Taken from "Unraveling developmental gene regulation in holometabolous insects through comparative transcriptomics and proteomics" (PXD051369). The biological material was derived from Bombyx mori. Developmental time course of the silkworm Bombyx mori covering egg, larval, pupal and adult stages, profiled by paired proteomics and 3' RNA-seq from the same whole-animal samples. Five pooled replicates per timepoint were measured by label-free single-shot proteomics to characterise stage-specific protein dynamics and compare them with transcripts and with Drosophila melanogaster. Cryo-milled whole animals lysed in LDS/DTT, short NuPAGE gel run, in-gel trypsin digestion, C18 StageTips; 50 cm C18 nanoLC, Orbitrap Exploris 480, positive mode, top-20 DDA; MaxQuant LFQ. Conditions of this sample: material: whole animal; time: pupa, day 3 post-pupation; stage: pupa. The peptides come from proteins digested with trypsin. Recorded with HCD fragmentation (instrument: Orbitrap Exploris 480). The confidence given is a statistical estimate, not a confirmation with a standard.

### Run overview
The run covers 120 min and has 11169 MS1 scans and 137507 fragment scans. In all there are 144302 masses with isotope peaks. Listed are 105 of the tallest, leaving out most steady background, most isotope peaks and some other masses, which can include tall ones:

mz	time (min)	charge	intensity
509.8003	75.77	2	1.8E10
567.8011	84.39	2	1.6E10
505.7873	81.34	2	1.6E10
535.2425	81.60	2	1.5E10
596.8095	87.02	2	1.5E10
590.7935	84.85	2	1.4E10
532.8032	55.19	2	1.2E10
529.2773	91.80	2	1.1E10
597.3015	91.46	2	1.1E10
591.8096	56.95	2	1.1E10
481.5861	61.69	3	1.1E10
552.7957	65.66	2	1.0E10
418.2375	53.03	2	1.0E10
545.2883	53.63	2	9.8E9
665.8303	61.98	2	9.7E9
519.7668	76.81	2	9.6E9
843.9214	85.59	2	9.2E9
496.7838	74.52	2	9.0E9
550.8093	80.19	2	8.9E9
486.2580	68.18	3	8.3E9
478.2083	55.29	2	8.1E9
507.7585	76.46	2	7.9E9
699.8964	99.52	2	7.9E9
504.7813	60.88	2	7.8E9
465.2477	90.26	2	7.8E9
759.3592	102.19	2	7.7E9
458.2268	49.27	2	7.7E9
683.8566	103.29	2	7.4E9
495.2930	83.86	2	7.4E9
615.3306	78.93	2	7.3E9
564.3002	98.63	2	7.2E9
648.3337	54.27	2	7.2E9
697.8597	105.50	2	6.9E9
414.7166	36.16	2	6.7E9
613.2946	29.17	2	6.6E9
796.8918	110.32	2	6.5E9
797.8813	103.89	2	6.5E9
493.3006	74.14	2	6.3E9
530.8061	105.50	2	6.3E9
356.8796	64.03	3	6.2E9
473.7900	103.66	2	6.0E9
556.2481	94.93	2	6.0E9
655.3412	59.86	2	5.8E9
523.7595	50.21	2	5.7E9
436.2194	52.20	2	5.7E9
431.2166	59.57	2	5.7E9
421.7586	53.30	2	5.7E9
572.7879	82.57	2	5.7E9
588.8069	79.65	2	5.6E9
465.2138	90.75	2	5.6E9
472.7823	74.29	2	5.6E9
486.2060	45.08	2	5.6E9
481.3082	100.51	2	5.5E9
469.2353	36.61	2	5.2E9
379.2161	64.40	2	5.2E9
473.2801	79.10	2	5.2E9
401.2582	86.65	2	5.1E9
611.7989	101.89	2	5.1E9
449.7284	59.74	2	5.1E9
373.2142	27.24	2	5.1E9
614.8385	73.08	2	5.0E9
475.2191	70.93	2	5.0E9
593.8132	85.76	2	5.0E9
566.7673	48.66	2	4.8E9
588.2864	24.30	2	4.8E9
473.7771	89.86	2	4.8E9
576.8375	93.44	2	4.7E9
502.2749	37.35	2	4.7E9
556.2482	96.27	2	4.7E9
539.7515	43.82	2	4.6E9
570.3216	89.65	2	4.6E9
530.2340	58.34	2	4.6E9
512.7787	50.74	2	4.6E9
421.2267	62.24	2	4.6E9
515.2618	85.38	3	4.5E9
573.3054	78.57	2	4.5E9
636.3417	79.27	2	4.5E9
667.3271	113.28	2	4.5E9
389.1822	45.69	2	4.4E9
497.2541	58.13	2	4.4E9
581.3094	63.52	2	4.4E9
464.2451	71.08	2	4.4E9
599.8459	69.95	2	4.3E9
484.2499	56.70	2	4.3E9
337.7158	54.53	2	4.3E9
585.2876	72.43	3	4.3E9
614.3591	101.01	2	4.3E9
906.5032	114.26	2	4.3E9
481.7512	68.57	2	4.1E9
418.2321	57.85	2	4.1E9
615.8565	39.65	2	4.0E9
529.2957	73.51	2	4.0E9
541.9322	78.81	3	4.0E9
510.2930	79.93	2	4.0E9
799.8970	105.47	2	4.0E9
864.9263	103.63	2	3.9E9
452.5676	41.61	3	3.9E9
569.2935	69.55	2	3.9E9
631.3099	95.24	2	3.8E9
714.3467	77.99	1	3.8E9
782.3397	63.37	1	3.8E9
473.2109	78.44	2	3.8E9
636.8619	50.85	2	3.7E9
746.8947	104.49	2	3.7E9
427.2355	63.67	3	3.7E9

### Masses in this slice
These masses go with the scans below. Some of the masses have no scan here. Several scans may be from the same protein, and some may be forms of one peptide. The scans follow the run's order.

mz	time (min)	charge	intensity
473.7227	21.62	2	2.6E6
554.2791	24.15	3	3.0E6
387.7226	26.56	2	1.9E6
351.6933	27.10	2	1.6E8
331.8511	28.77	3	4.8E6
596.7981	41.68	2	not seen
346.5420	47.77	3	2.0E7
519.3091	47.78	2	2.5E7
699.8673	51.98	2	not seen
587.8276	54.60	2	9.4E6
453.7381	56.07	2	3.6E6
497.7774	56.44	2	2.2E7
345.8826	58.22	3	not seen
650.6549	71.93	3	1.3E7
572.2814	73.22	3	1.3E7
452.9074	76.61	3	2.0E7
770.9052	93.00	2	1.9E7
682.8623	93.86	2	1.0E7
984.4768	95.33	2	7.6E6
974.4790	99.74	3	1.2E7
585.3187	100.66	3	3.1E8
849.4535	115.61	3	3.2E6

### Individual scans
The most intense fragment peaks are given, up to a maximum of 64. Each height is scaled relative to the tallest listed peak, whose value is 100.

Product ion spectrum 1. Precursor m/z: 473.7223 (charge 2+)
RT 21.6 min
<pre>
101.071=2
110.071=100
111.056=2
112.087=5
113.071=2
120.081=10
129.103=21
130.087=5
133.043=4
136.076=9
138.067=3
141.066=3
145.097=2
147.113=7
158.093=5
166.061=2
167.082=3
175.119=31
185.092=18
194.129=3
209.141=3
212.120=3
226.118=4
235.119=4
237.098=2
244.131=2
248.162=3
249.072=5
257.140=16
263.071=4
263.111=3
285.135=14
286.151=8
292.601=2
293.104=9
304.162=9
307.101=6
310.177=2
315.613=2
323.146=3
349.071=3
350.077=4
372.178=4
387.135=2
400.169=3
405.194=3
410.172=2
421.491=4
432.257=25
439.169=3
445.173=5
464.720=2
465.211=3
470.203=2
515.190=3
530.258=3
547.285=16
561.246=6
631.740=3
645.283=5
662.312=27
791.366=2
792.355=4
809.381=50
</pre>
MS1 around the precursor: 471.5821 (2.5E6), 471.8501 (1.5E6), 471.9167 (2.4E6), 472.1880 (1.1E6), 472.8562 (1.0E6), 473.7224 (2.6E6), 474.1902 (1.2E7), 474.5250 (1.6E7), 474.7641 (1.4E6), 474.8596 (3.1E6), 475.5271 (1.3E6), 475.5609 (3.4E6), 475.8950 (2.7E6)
Top candidate: unknown

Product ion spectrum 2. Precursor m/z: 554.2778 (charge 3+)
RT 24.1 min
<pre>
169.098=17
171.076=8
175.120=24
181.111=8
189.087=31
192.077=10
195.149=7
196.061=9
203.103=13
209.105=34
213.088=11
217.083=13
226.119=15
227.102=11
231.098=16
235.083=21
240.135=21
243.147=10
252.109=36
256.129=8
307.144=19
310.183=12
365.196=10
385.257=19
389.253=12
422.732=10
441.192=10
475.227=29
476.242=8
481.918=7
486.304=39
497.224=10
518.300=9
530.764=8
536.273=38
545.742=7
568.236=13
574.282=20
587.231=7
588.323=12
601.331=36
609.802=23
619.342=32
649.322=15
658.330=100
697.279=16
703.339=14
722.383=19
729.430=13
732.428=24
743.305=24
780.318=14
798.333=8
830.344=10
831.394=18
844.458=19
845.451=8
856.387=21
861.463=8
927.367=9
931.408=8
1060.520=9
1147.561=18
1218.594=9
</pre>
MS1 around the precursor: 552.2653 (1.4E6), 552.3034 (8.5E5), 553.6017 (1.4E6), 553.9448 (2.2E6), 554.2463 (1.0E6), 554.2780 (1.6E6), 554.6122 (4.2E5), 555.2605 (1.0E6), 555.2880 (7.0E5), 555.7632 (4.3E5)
Top candidate: SEKPASSEDKDTPIR isolated at M+1 (secure, 99%)
Source protein: Glycosyl-phosphatidyl-inositol-anchored protein (693083, Q2F695)
Interpreted peaks: 175.120 y1 | 189.087 a2 | 217.083 b2 | 256.129 internal-PAS | 385.257 y3 | 422.732 y7(2+) | 481.918 y13(3+) | 486.304 y4 | 530.764 y9(2+) | 574.282 y10(2+) | 587.231 internal-PASSED | 601.331 y5 | 609.802 y11(2+) | 649.322 y12-H2O(2+) | 658.330 y12(2+) | 722.383 y13(2+) | 729.430 y6 | 844.458 y7 | 931.408 b9 | 1060.520 y9 | 1147.561 y10 | 1218.594 y11

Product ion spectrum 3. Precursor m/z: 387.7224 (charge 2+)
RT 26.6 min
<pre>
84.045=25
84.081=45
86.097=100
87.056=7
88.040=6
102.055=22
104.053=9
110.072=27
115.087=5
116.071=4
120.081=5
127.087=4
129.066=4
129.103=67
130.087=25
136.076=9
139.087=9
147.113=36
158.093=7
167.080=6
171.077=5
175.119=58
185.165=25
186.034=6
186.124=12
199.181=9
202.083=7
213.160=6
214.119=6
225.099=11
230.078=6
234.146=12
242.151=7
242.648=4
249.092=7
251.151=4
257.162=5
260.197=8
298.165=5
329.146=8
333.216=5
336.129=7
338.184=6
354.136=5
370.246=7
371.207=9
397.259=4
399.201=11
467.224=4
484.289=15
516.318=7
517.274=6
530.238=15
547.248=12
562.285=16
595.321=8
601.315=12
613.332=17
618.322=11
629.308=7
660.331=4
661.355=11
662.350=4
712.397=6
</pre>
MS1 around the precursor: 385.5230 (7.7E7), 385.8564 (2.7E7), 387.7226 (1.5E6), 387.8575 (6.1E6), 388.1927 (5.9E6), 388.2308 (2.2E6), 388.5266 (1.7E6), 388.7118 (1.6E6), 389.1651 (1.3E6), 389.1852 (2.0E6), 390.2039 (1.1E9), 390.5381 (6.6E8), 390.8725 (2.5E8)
Top candidate: LVNDVSK (favoured, 80%)
Source protein: SEC7 domain-containing protein (A0A8R2LYC2), if the peptide is right
Interpreted peaks: 84.081 Imm-K-NH3 | 86.097 Imm-L/I | 87.056 Imm-N | 88.040 Imm-D | 129.103 y1-H2O | 130.087 y1-NH3 | 147.113 y1 | 185.165 a2 | 213.160 b2 | 234.146 y2 | 329.146 internal-VND | 333.216 y3 | 562.285 y5 | 661.355 y6
Further peaks fit a co-eluting peptide: M[Oxidation]TSNVESHLK (3+), giving 249.092 b2 | 260.197 y2 | 397.259 y3 | 484.289 y4 | 613.332 y5 | 712.397 y6

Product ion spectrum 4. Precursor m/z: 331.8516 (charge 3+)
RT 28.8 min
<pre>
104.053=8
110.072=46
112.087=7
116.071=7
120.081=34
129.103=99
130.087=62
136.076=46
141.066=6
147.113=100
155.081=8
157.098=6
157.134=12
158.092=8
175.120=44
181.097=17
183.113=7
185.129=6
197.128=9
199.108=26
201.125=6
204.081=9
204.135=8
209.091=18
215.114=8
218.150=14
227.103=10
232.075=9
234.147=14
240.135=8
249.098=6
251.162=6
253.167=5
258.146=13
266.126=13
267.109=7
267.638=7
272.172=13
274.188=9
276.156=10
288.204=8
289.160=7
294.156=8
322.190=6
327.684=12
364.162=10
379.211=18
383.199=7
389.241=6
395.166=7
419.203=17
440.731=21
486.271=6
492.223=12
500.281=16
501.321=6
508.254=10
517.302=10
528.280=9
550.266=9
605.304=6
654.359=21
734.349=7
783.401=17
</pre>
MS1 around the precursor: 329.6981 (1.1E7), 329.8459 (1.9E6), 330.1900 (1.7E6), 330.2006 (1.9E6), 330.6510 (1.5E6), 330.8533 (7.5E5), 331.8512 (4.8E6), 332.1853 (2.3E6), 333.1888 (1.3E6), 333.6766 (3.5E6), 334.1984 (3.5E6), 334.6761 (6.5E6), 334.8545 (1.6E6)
Top candidate: LPEHQLEK (secure, 99%)
Source protein: SEC7 domain-containing protein (A0A8R2LYC2)
Interpreted peaks: 110.072 Imm-H | 129.103 y1-H2O | 130.087 y1-NH3 | 147.113 y1 | 258.146 y2-H2O | 276.156 y2 | 294.156 y7(3+) | 327.684 y5(2+) | 364.162 internal-PEH | 379.211 internal-HQL | 383.199 y6-H2O(2+) | 389.241 y3 | 395.166 internal-EHQ | 440.731 y7(2+) | 492.223 internal-PEHQ | 508.254 internal-EHQL | 517.302 y4 | 605.304 b5 | 654.359 y5 | 734.349 internal-PEHQLE | 783.401 y6

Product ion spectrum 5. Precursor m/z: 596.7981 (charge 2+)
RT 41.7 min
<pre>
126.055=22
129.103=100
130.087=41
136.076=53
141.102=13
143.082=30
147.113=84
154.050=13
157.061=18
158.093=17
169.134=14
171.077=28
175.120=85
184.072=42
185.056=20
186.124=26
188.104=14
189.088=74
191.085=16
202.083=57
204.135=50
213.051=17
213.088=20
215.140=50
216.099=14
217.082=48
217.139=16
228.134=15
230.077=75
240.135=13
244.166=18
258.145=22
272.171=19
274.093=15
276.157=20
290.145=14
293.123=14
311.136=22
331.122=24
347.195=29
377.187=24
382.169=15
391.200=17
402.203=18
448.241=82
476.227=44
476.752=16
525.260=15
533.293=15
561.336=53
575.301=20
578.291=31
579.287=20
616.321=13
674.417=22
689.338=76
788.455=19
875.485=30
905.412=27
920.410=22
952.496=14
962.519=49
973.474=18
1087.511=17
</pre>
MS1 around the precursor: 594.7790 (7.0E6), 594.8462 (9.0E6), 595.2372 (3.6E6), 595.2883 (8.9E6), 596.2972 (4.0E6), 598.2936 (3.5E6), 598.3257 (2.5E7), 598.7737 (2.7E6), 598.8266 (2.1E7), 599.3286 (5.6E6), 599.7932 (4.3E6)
Top candidate: NDSSNIITAEK isolated at M+1 (secure, 99%)
Source protein: SEC7 domain-containing protein (A0A8R2LYC2)
Interpreted peaks: 129.103 y1-H2O | 130.087 y1-NH3 | 147.113 y1 | 202.083 a2 | 213.051 b2-NH3 | 230.077 b2 | 258.145 y2-H2O | 276.157 y2 | 347.195 y3 | 402.203 internal-SSNI | 448.241 y4 | 674.417 y6 | 788.455 y7 | 875.485 y8 | 962.519 y9

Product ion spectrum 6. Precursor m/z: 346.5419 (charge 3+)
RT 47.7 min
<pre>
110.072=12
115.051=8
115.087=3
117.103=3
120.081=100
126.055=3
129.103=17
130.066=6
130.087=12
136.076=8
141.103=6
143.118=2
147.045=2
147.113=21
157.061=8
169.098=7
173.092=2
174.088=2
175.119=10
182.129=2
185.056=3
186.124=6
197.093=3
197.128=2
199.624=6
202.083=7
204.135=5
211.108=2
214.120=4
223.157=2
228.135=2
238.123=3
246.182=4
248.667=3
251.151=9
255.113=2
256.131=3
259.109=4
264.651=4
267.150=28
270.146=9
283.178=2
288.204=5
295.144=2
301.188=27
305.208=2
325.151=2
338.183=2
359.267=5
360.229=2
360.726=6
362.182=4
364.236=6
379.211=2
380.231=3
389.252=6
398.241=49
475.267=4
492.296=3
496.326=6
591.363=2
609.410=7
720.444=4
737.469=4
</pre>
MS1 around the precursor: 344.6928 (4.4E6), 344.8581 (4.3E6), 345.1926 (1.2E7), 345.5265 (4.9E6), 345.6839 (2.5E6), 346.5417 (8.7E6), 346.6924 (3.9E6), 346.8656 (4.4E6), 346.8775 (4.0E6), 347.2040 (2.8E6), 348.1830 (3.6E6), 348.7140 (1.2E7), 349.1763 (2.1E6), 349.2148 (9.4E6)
Top candidate: SNVQLHLVK (secure, 99%)
Source protein: Arrestin C-terminal-like domain-containing protein (A0A8R1WJ52)
Interpreted peaks: 110.072 Imm-H | 129.103 y1-H2O | 130.087 y1-NH3 | 147.113 y1 | 174.088 a2 | 185.056 b2-NH3 | 202.083 b2 | 246.182 y2 | 248.667 y4(2+) | 305.208 y5(2+) | 359.267 y3 | 360.726 y6-NH3(2+) | 496.326 y4 | 609.410 y5 | 720.444 y6-NH3 | 737.469 y6

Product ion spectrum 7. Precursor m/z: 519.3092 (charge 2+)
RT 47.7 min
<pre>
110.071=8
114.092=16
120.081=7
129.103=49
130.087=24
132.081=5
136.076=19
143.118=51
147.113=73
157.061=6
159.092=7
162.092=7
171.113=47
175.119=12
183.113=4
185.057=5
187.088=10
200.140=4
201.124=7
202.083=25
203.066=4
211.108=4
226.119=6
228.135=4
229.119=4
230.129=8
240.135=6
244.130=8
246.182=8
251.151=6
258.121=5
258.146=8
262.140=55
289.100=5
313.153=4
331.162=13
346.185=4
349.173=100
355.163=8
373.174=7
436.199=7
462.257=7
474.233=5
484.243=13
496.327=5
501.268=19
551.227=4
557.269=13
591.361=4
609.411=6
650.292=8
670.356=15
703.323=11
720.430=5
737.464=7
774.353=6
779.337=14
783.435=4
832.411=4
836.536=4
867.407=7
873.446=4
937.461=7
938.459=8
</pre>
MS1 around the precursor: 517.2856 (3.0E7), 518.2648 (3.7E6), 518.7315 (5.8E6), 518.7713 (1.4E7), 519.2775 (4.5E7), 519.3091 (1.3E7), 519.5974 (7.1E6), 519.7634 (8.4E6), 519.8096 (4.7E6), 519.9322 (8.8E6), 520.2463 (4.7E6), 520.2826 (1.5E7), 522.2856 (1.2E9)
The same neutral mass as scan 6, in a different charge state and at about the same time. Shared peaks include scan 6's b2, y1, y2, y4, y5 and y6.
Top candidate: SNVQLHLVK (secure, 99%)
Source protein: Arrestin C-terminal-like domain-containing protein (A0A8R1WJ52)
Interpreted peaks: 110.071 Imm-H | 129.103 y1-H2O | 130.087 y1-NH3 | 147.113 y1 | 185.057 b2-NH3 | 202.083 b2 | 246.182 y2 | 496.327 y4 | 609.411 y5 | 737.464 y6 | 836.536 y7

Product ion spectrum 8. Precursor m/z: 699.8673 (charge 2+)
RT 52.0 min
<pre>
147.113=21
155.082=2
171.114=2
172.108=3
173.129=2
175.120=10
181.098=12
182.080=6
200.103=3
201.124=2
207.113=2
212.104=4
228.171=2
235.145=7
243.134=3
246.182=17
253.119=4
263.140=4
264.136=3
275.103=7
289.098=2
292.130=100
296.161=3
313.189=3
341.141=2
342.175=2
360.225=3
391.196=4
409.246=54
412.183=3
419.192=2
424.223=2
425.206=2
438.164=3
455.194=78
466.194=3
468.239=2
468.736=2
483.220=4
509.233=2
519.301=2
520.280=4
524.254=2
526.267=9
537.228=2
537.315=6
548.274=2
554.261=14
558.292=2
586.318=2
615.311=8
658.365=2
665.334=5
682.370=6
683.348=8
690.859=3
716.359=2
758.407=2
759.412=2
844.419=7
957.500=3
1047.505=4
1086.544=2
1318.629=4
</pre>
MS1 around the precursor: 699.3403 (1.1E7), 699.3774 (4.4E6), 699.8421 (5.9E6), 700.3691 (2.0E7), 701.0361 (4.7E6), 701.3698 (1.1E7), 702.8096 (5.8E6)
Top candidate: QALELGATPNQEK (probable, 90%)
Source protein: SEC7 domain-containing protein (A0A8R2LYC2)
Interpreted peaks: 147.113 y1 | 172.108 a2 | 200.103 b2 | 296.161 b3-NH3 | 313.189 b3 | 424.223 b4-H2O | 425.206 b4-NH3 | 615.311 y5 | 690.859 precursor-H2O(2+) | 716.359 y6 | 844.419 y8 | 957.500 y9 | 1086.544 y10

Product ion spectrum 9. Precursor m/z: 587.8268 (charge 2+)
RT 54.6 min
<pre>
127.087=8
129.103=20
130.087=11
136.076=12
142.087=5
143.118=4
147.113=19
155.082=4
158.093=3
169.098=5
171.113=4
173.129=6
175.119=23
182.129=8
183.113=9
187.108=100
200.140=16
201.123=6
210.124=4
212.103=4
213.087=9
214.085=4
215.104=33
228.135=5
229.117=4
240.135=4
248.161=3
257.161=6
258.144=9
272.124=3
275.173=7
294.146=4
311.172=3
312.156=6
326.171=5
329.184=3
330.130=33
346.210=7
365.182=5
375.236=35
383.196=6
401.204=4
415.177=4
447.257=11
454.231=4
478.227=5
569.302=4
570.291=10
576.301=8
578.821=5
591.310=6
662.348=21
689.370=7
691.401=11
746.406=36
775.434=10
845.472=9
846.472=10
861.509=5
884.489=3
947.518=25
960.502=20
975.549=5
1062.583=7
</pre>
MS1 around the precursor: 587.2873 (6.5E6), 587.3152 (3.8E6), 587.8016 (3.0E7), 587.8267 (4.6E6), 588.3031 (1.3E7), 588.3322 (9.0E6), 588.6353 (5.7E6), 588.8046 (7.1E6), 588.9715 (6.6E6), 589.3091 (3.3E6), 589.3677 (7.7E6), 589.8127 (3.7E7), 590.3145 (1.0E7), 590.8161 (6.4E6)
Top candidate: QVTAIAISSER (secure, 99%)
Source protein: Glycosyl-phosphatidyl-inositol-anchored protein (693083, Q2F695)
Interpreted peaks: 158.093 y1-NH3 | 175.119 y1 | 200.140 a2 | 210.124 b2-H2O | 228.135 b2 | 311.172 b3-H2O | 312.156 b3-NH3 | 329.184 b3 | 383.196 b4-NH3 | 478.227 y4 | 578.821 precursor-H2O(2+) | 591.310 y5 | 662.348 y6 | 775.434 y7 | 846.472 y8 | 947.518 y9
Further peaks fit a co-eluting peptide: DVDVGLETAQK (2+), giving 147.113 y1 | 215.104 b2 | 275.173 y2 | 330.130 b3 | 346.210 y3 | 447.257 y4 | 576.301 y5 | 746.406 y7 | 845.472 y8 | 960.502 y9

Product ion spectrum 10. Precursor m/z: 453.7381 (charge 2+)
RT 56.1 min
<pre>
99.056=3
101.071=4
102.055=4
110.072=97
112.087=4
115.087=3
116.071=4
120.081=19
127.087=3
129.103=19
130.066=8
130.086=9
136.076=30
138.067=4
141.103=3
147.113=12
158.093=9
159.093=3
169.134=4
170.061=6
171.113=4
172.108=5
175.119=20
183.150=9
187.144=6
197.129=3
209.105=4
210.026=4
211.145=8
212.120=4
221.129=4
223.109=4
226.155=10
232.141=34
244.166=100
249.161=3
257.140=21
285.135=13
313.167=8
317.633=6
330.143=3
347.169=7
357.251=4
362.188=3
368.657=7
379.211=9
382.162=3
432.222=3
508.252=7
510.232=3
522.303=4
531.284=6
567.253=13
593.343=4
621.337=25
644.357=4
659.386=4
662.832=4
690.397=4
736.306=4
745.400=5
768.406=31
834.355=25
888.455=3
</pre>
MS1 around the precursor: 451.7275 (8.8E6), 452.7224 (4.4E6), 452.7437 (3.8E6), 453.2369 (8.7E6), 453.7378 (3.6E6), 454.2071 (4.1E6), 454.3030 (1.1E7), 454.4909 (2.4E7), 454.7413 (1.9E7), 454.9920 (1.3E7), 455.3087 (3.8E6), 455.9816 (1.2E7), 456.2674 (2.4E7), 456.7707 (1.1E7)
Top candidate: HFLEGFR isolated at M+1 (secure, 99%)
Source protein: SEC7 domain-containing protein (A0A8R2LYC2)
Interpreted peaks: 102.055 Imm-E | 110.072 Imm-H | 112.087 Imm-R-NH3 | 120.081 Imm-F | 158.093 y1-NH3 | 175.119 y1 | 257.140 a2 | 285.135 b2 | 379.211 y3 | 508.252 y4 | 621.337 y5 | 768.406 y6

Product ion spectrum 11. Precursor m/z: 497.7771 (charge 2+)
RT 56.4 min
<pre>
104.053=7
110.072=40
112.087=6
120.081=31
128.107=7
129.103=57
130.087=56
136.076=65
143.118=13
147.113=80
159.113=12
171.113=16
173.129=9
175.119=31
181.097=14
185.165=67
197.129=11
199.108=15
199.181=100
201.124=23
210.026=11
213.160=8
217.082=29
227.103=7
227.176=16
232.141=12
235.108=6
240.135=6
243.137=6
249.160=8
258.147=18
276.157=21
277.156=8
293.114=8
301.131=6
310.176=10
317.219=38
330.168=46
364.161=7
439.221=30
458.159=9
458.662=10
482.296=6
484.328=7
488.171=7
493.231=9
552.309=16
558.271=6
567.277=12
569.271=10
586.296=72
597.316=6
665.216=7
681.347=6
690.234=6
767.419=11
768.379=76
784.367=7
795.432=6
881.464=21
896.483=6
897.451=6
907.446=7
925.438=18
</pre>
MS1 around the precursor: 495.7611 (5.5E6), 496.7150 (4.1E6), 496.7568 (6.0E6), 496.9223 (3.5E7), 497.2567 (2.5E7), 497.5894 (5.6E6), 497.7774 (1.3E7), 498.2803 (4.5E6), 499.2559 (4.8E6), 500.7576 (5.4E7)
Top candidate: IISELYEK (secure, 99%)
Source protein: SEC7 domain-containing protein (A0A8R2LYC2)
Interpreted peaks: 129.103 y1-H2O | 130.087 y1-NH3 | 136.076 Imm-Y | 147.113 y1 | 199.181 a2 | 227.176 b2 | 258.147 y2-H2O | 276.157 y2 | 330.168 internal-ISE | 439.221 y3 | 493.231 internal-SELY | 552.309 y4 | 681.347 y5 | 768.379 y6 | 881.464 y7

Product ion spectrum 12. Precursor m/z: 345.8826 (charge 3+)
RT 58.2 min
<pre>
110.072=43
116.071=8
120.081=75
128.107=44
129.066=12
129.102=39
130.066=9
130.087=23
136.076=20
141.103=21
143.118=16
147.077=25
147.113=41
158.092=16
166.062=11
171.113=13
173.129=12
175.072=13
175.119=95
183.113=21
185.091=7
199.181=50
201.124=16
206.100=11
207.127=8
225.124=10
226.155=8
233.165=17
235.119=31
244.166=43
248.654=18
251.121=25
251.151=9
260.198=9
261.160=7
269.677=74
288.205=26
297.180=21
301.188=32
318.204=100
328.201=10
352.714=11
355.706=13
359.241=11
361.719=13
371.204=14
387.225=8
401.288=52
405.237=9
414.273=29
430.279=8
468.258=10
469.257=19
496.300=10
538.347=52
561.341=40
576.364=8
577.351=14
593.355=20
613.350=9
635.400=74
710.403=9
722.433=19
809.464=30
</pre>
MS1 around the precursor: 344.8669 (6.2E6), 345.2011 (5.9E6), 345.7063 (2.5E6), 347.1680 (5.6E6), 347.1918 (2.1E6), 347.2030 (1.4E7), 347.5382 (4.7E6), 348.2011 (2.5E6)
Top candidate: LLSSPHLLR (secure, 99%)
Source protein: SEC7 domain-containing protein (A0A8R2LYC2)
Interpreted peaks: 110.072 Imm-H | 147.077 internal-SS-CO | 158.092 y1-NH3 | 173.129 internal-LS-CO | 175.072 internal-SS | 175.119 y1 | 183.113 internal-LS-H2O | 185.091 internal-SP | 199.181 a2 | 201.124 internal-LS | 207.127 internal-PH-CO | 235.119 internal-PH | 251.151 internal-HL | 269.677 y4(2+) | 288.205 y2 | 318.204 y5(2+) | 352.714 y6-H2O(2+) | 361.719 y6(2+) | 401.288 y3 | 405.237 y7(2+) | 538.347 y4 | 635.400 y5 | 722.433 y6 | 809.464 y7

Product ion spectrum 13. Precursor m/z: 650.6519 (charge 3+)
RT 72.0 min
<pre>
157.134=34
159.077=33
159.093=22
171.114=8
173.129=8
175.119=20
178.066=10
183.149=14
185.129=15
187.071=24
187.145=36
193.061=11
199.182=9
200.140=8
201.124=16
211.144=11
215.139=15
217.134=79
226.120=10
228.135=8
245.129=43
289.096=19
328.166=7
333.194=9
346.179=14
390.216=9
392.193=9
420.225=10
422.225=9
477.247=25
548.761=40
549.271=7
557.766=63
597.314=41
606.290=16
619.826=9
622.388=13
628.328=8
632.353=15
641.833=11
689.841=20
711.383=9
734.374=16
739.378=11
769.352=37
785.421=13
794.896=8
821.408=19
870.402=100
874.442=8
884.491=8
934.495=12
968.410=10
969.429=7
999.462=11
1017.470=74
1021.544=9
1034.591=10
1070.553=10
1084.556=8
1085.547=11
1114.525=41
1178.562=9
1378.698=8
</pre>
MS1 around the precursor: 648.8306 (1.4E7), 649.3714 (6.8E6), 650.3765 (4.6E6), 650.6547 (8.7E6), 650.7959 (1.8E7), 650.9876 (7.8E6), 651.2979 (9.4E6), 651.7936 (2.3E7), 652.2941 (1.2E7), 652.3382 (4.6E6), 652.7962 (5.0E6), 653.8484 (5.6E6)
Top candidate: ALC[Carbamidomethyl]QVSLDELSHPNNPR (probable, 90%)
Source protein: SEC7 domain-containing protein (A0A8R2LYC2)
Interpreted peaks: 157.134 a2 | 175.119 y1 | 185.129 b2 | 597.314 y5 | 689.841 y12(2+) | 734.374 y6 | 739.378 y13(2+) | 794.896 y14-NH3(2+) | 821.408 y7 | 870.402 b8-NH3 | 934.495 y8 | 999.462 b9-NH3 | 1178.562 y10
Further peaks fit a co-eluting peptide: GEPFTYESGWK (2+), giving 187.071 b2 | 333.194 y2 | 390.216 y3 | 477.247 y4 | 606.290 y5 | 769.352 y6 | 968.410 b9 | 1017.470 y8 | 1114.525 y9

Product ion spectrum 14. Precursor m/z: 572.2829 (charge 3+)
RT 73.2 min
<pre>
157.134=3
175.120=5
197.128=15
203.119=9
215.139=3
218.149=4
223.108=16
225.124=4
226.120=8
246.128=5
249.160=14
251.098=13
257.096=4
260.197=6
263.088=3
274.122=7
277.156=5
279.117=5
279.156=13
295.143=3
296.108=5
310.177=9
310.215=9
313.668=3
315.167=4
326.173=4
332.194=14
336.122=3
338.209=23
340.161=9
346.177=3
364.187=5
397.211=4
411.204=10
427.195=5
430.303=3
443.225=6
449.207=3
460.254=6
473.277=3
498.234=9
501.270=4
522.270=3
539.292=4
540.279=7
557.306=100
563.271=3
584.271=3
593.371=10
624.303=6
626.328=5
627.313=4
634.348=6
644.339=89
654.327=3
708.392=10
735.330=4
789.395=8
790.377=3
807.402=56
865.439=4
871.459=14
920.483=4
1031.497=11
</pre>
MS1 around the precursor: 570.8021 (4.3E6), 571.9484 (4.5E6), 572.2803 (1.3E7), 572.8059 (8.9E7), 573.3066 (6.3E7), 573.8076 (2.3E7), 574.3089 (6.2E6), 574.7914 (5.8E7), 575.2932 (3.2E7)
Top candidate: not identified

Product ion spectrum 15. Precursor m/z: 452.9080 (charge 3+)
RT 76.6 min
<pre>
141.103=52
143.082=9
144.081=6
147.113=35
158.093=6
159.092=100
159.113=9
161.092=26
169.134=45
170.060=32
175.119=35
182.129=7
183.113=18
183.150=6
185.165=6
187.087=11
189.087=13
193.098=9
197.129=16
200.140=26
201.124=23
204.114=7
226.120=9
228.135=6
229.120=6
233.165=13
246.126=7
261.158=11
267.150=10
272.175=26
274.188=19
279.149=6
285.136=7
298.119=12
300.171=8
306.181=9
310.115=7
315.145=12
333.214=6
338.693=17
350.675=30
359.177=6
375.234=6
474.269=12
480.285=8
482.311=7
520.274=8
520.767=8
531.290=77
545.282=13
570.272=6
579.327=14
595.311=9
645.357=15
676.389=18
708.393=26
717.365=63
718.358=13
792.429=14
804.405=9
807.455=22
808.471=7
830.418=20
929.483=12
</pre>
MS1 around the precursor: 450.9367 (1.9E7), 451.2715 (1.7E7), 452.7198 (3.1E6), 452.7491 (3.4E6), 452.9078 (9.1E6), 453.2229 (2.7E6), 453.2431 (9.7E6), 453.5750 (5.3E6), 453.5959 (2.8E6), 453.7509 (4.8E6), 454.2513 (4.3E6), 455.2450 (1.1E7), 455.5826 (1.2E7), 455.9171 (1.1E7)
Top candidate: IWQVLGDHFNK (secure, 99%)
Source protein: SEC7 domain-containing protein (A0A8R2LYC2)
Interpreted peaks: 147.113 y1 | 159.092 Imm-W | 261.158 y2 | 272.175 a2 | 300.171 b2 | 310.115 internal-GDH | 359.177 y6(2+) | 520.274 y9-H2O(2+) | 520.767 y9-NH3(2+) | 545.282 y4 | 830.418 y7 | 929.483 y8

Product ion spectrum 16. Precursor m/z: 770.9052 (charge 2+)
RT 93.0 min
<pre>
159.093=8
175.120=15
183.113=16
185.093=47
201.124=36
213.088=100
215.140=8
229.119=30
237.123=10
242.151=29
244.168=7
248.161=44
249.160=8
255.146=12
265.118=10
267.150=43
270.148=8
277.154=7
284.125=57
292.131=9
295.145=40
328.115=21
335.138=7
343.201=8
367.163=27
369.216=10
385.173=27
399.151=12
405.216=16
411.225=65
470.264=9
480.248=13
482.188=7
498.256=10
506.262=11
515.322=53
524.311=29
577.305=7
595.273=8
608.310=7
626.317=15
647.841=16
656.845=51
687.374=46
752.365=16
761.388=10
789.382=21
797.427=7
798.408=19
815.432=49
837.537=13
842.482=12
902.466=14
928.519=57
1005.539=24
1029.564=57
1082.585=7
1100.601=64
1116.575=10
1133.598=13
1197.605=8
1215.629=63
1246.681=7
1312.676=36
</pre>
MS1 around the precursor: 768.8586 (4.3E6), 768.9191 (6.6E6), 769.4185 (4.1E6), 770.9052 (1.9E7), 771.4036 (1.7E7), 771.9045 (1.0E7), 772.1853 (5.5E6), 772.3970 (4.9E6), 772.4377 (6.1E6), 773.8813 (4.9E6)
Top candidate: IDPDATLQYIYTK (probable, 90%)
Source protein: NEDD8-activating enzyme E1 catalytic subunit (A0A8R1WJ63)
Interpreted peaks: 185.093 internal-DP-CO | 201.124 a2 | 213.088 internal-DP | 215.140 internal-TL | 229.119 b2 | 237.123 internal-YT-CO | 242.151 internal-LQ | 248.161 y2 | 249.160 internal-YI-CO | 265.118 internal-YT | 277.154 internal-YI | 284.125 internal-PDA | 292.131 internal-QY | 328.115 internal-DPD | 343.201 internal-TLQ | 385.173 internal-PDAT | 399.151 internal-DPDA | 405.216 internal-LQY | 411.225 y3 | 498.256 internal-PDATL | 506.262 internal-TLQY | 524.311 y4 | 595.273 b6-H2O | 626.317 internal-PDATLQ | 647.841 y11-H2O(2+) | 656.845 y11(2+) | 687.374 y5 | 797.427 y6-H2O | 798.408 y6-NH3 | 815.432 y6 | 928.519 y7 | 1029.564 y8 | 1082.585 y9-H2O | 1100.601 y9 | 1215.629 y10 | 1312.676 y11
Further peaks fit a co-eluting peptide: FFIQYNNVPTGIK (2+), giving 295.145 b2 | 515.322 y5 | 1005.539 y9 | 1133.598 y10 | 1246.681 y11

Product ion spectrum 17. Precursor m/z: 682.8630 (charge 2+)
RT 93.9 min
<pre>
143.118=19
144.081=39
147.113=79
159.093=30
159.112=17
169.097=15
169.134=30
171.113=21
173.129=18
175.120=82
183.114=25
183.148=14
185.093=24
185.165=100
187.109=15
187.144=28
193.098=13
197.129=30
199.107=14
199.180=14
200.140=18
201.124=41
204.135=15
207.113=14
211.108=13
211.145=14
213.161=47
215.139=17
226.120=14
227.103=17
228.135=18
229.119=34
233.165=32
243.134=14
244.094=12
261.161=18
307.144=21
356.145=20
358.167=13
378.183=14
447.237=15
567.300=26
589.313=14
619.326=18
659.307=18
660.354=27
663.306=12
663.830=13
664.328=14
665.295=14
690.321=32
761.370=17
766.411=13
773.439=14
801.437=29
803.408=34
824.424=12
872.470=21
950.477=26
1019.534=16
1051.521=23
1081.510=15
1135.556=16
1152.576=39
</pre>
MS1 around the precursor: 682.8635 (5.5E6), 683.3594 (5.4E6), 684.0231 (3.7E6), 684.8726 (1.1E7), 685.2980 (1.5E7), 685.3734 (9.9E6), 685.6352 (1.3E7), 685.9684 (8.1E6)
Top candidate: LVTTFLNENWK (secure, 99%)
Source protein: Juvenile hormone binding protein (an0921, Q402D3)
Interpreted peaks: 147.113 y1 | 159.093 Imm-W | 185.165 a2 | 213.161 b2 | 447.237 y3 | 690.321 y5 | 803.408 y6 | 950.477 y7 | 1051.521 y8 | 1135.556 y9-NH3 | 1152.576 y9

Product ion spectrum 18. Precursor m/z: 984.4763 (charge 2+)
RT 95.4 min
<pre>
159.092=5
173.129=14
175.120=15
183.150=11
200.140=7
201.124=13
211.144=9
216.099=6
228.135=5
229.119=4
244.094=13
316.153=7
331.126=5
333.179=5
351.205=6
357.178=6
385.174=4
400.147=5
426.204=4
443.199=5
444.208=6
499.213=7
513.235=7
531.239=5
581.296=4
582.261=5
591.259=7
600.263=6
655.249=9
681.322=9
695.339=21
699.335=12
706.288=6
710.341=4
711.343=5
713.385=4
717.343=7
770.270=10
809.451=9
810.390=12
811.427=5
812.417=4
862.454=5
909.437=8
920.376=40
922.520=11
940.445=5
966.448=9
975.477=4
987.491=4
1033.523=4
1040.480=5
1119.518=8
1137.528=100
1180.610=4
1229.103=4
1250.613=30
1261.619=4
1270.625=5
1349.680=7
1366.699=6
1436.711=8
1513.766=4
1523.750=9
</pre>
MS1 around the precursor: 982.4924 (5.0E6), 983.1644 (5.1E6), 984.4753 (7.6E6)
Top candidate: SLDQSSVIPMVDGGTEGFK isolated at M+1 (secure, 99%)
Source protein: NEDD8-activating enzyme E1 catalytic subunit (A0A8R1WJ63)
Interpreted peaks: 173.129 a2 | 183.150 internal-IP-CO | 201.124 b2 | 211.144 internal-IP | 216.099 internal-QS | 229.119 internal-LD | 244.094 internal-DQ | 316.153 b3 | 331.126 internal-DQS | 351.205 y3 | 357.178 internal-LDQ | 426.204 b4-H2O | 443.199 internal-PMVD | 444.208 b4 | 513.235 b5-H2O | 531.239 b5 | 581.296 y5 | 600.263 b6-H2O | 695.339 y7 | 699.335 b7-H2O | 710.341 y14-NH3(2+) | 717.343 b7 | 812.417 b8-H2O | 909.437 y9 | 975.477 precursor-NH3(2+) | 1040.480 y10 | 1119.518 y11-H2O | 1137.528 y11 | 1250.613 y12 | 1349.680 y13 | 1436.711 y14 | 1523.750 y15

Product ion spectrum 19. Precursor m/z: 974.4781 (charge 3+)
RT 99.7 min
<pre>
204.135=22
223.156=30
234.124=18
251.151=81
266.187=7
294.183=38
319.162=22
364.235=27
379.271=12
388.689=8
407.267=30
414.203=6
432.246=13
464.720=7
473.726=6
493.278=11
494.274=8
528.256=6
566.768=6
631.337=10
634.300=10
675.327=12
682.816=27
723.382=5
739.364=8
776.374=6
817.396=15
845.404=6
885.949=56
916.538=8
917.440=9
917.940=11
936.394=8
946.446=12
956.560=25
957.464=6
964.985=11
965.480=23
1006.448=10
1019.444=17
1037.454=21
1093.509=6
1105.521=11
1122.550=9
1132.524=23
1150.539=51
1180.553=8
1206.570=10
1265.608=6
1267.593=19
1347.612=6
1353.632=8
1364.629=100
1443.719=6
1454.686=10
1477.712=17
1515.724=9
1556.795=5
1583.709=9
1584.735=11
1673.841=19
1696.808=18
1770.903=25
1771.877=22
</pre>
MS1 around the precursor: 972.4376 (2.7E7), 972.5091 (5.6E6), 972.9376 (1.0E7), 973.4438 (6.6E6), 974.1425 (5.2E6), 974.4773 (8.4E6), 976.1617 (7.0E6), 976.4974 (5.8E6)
Top candidate: HIYNFTC[Carbamidomethyl]TLPPVLPSSFEGEHGYVR isolated at M+1 (secure, 99%)
Source protein: Arrestin C-terminal-like domain-containing protein (A0A8R1WJ52)
Interpreted peaks: 223.156 a2 | 251.151 b2 | 294.183 internal-PPV | 388.689 b6(2+) | 407.267 internal-LPPV | 464.720 y8-H2O(2+) | 473.726 y8(2+) | 494.274 y4 | 528.256 b4 | 566.768 b9-H2O(2+) | 631.337 y5 | 634.300 y11(2+) | 675.327 b5 | 682.816 y12(2+) | 739.364 y13(2+) | 776.374 b6 | 817.396 y7 | 885.949 y16(2+) | 936.394 b7 | 946.446 y8 | 1019.444 b8-H2O | 1037.454 b8 | 1093.509 y9 | 1122.550 a9 | 1132.524 b9-H2O | 1150.539 b9 | 1180.553 y10 | 1267.593 y11 | 1347.612 y12-NH3 | 1364.629 y12 | 1443.719 b12 | 1477.712 y13 | 1556.795 b13 | 1673.841 y15 | 1770.903 y16

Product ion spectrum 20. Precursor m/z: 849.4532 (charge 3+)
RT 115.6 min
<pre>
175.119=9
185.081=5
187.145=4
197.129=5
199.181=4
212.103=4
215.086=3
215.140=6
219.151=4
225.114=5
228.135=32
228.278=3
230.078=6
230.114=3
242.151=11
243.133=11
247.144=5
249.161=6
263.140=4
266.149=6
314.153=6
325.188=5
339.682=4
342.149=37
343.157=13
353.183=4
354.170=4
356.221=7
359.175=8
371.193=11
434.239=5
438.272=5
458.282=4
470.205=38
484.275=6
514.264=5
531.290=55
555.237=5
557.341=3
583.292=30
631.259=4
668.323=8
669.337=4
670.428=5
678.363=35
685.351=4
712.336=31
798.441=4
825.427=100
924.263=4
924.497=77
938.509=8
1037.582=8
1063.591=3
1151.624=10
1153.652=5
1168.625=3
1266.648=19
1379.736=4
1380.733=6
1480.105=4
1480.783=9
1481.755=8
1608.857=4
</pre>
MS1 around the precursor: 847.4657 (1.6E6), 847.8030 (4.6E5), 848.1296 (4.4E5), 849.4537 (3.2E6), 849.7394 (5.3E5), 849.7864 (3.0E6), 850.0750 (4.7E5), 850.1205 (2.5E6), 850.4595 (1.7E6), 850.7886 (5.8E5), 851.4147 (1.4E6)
Top candidate: C[Pyro-carbamidomethyl]VVQLELIQTIDNIVFFPATSR (favoured, 70%)
Source protein: SEC7 domain-containing protein (A0A8R2LYC2), if the peptide is right
Interpreted peaks: 175.119 y1 | 187.145 internal-TI-CO | 197.129 internal-TI-H2O | 212.103 internal-QT-H2O | 215.086 a2 | 215.140 internal-TI | 219.151 internal-VF-CO | 228.135 internal-VQ | 230.078 internal-DN | 230.114 internal-QT | 242.151 internal-QL | 243.133 internal-LE | 247.144 internal-VF | 266.149 y5(2+) | 314.153 a3 | 339.682 y6(2+) | 342.149 b3 | 353.183 internal-QLE-H2O | 356.221 internal-LEL | 371.193 internal-QLE | 434.239 y4 | 470.205 b4 | 484.275 internal-QLEL | 514.264 y5-NH3 | 531.290 y5 | 583.292 b5 | 678.363 y6 | 712.336 b6 | 825.427 b7 | 924.497 y8 | 938.509 b8 | 1037.582 y9 | 1151.624 y10 | 1266.648 y11 | 1379.736 y12 | 1380.733 y12+i | 1480.783 y13 | 1608.857 y14

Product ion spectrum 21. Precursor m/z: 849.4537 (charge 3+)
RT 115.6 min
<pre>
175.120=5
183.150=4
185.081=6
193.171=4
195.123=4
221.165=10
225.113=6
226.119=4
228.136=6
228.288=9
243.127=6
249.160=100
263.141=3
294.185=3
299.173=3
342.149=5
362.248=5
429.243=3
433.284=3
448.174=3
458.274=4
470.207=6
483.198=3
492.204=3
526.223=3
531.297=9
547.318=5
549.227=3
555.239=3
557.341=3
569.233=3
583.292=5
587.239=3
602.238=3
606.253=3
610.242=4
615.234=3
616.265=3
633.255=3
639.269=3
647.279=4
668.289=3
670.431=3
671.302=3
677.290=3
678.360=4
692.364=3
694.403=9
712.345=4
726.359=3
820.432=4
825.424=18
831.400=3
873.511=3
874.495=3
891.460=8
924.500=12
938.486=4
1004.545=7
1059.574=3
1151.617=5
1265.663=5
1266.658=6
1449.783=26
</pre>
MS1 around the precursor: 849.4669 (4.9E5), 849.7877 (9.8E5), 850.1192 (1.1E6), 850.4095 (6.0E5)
Top candidate: C[Carbamidomethyl]VVQ[Ammonia-loss]LELIQTIDNIVFFPATSR (uncertain, 45%)
Source protein: SEC7 domain-containing protein (A0A8R2LYC2), if the peptide is right
Interpreted peaks: 175.120 y1 | 470.207 b4 | 531.297 y5 | 583.292 b5 | 678.360 y6 | 712.345 b6 | 825.424 b7 | 924.500 y8 | 938.486 b8 | 1151.617 y10 | 1266.658 y11

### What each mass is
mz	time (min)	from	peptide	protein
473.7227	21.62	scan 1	not assigned	-
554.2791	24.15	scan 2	SEKPASSEDKDTPIR isolated at M+1	Glycosyl-phosphatidyl-inositol-anchored protein (Q2F695)
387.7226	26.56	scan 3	LVNDVSK (uncertain)	SEC7 domain-containing protein (A0A8R2LYC2), if the peptide is right
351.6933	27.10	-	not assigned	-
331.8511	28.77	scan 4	LPEHQLEK	SEC7 domain-containing protein (A0A8R2LYC2)
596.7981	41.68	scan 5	NDSSNIITAEK isolated at M+1	SEC7 domain-containing protein (A0A8R2LYC2)
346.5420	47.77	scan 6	SNVQLHLVK	Arrestin C-terminal-like domain-containing protein (A0A8R1WJ52)
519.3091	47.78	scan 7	SNVQLHLVK	Arrestin C-terminal-like domain-containing protein (A0A8R1WJ52)
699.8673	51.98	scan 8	QALELGATPNQEK	SEC7 domain-containing protein (A0A8R2LYC2)
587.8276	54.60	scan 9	QVTAIAISSER	Glycosyl-phosphatidyl-inositol-anchored protein (Q2F695)
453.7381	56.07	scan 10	HFLEGFR isolated at M+1	SEC7 domain-containing protein (A0A8R2LYC2)
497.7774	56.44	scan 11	IISELYEK	SEC7 domain-containing protein (A0A8R2LYC2)
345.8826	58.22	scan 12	LLSSPHLLR	SEC7 domain-containing protein (A0A8R2LYC2)
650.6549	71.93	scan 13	ALC[Carbamidomethyl]QVSLDELSHPNNPR	SEC7 domain-containing protein (A0A8R2LYC2)
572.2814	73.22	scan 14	not assigned	-
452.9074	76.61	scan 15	IWQVLGDHFNK	SEC7 domain-containing protein (A0A8R2LYC2)
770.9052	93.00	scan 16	IDPDATLQYIYTK	NEDD8-activating enzyme E1 catalytic subunit (A0A8R1WJ63)
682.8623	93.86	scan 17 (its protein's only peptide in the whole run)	LVTTFLNENWK	Juvenile hormone binding protein (Q402D3) (rests on one peptide)
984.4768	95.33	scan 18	SLDQSSVIPMVDGGTEGFK isolated at M+1	NEDD8-activating enzyme E1 catalytic subunit (A0A8R1WJ63)
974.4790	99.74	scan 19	HIYNFTC[Carbamidomethyl]TLPPVLPSSFEGEHGYVR isolated at M+1	Arrestin C-terminal-like domain-containing protein (A0A8R1WJ52)
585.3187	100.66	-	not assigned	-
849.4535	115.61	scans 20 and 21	C[Pyro-carbamidomethyl]VVQLELIQTIDNIVFFPATSR (uncertain)	SEC7 domain-containing protein (A0A8R2LYC2), if the peptide is right

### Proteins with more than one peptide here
- Scans 2 and 9: 2 peptides of Glycosyl-phosphatidyl-inositol-anchored protein (693083, Q2F695). These scans cover residues 9-23 and 83-93 of its 615 residues.
- Scans 4, 5, 8, 10, 11, 12, 13 and 15: 8 peptides of SEC7 domain-containing protein (A0A8R2LYC2). These scans cover residues 70-80, 528-540, 709-715, 1049-1065, 1090-1100, 1207-1214, 1345-1352 and 1544-1552 of its 1711 residues. Scans 3, 20 and 21 may belong here too.
- Scans 6, 7 and 19: 2 peptides of Arrestin C-terminal-like domain-containing protein (A0A8R1WJ52). These scans cover residues 101-125 and 209-217 of its 422 residues.
- Scans 16 and 18: 2 peptides of NEDD8-activating enzyme E1 catalytic subunit (A0A8R1WJ63). These scans cover residues 167-185 and 354-366 of its 448 residues.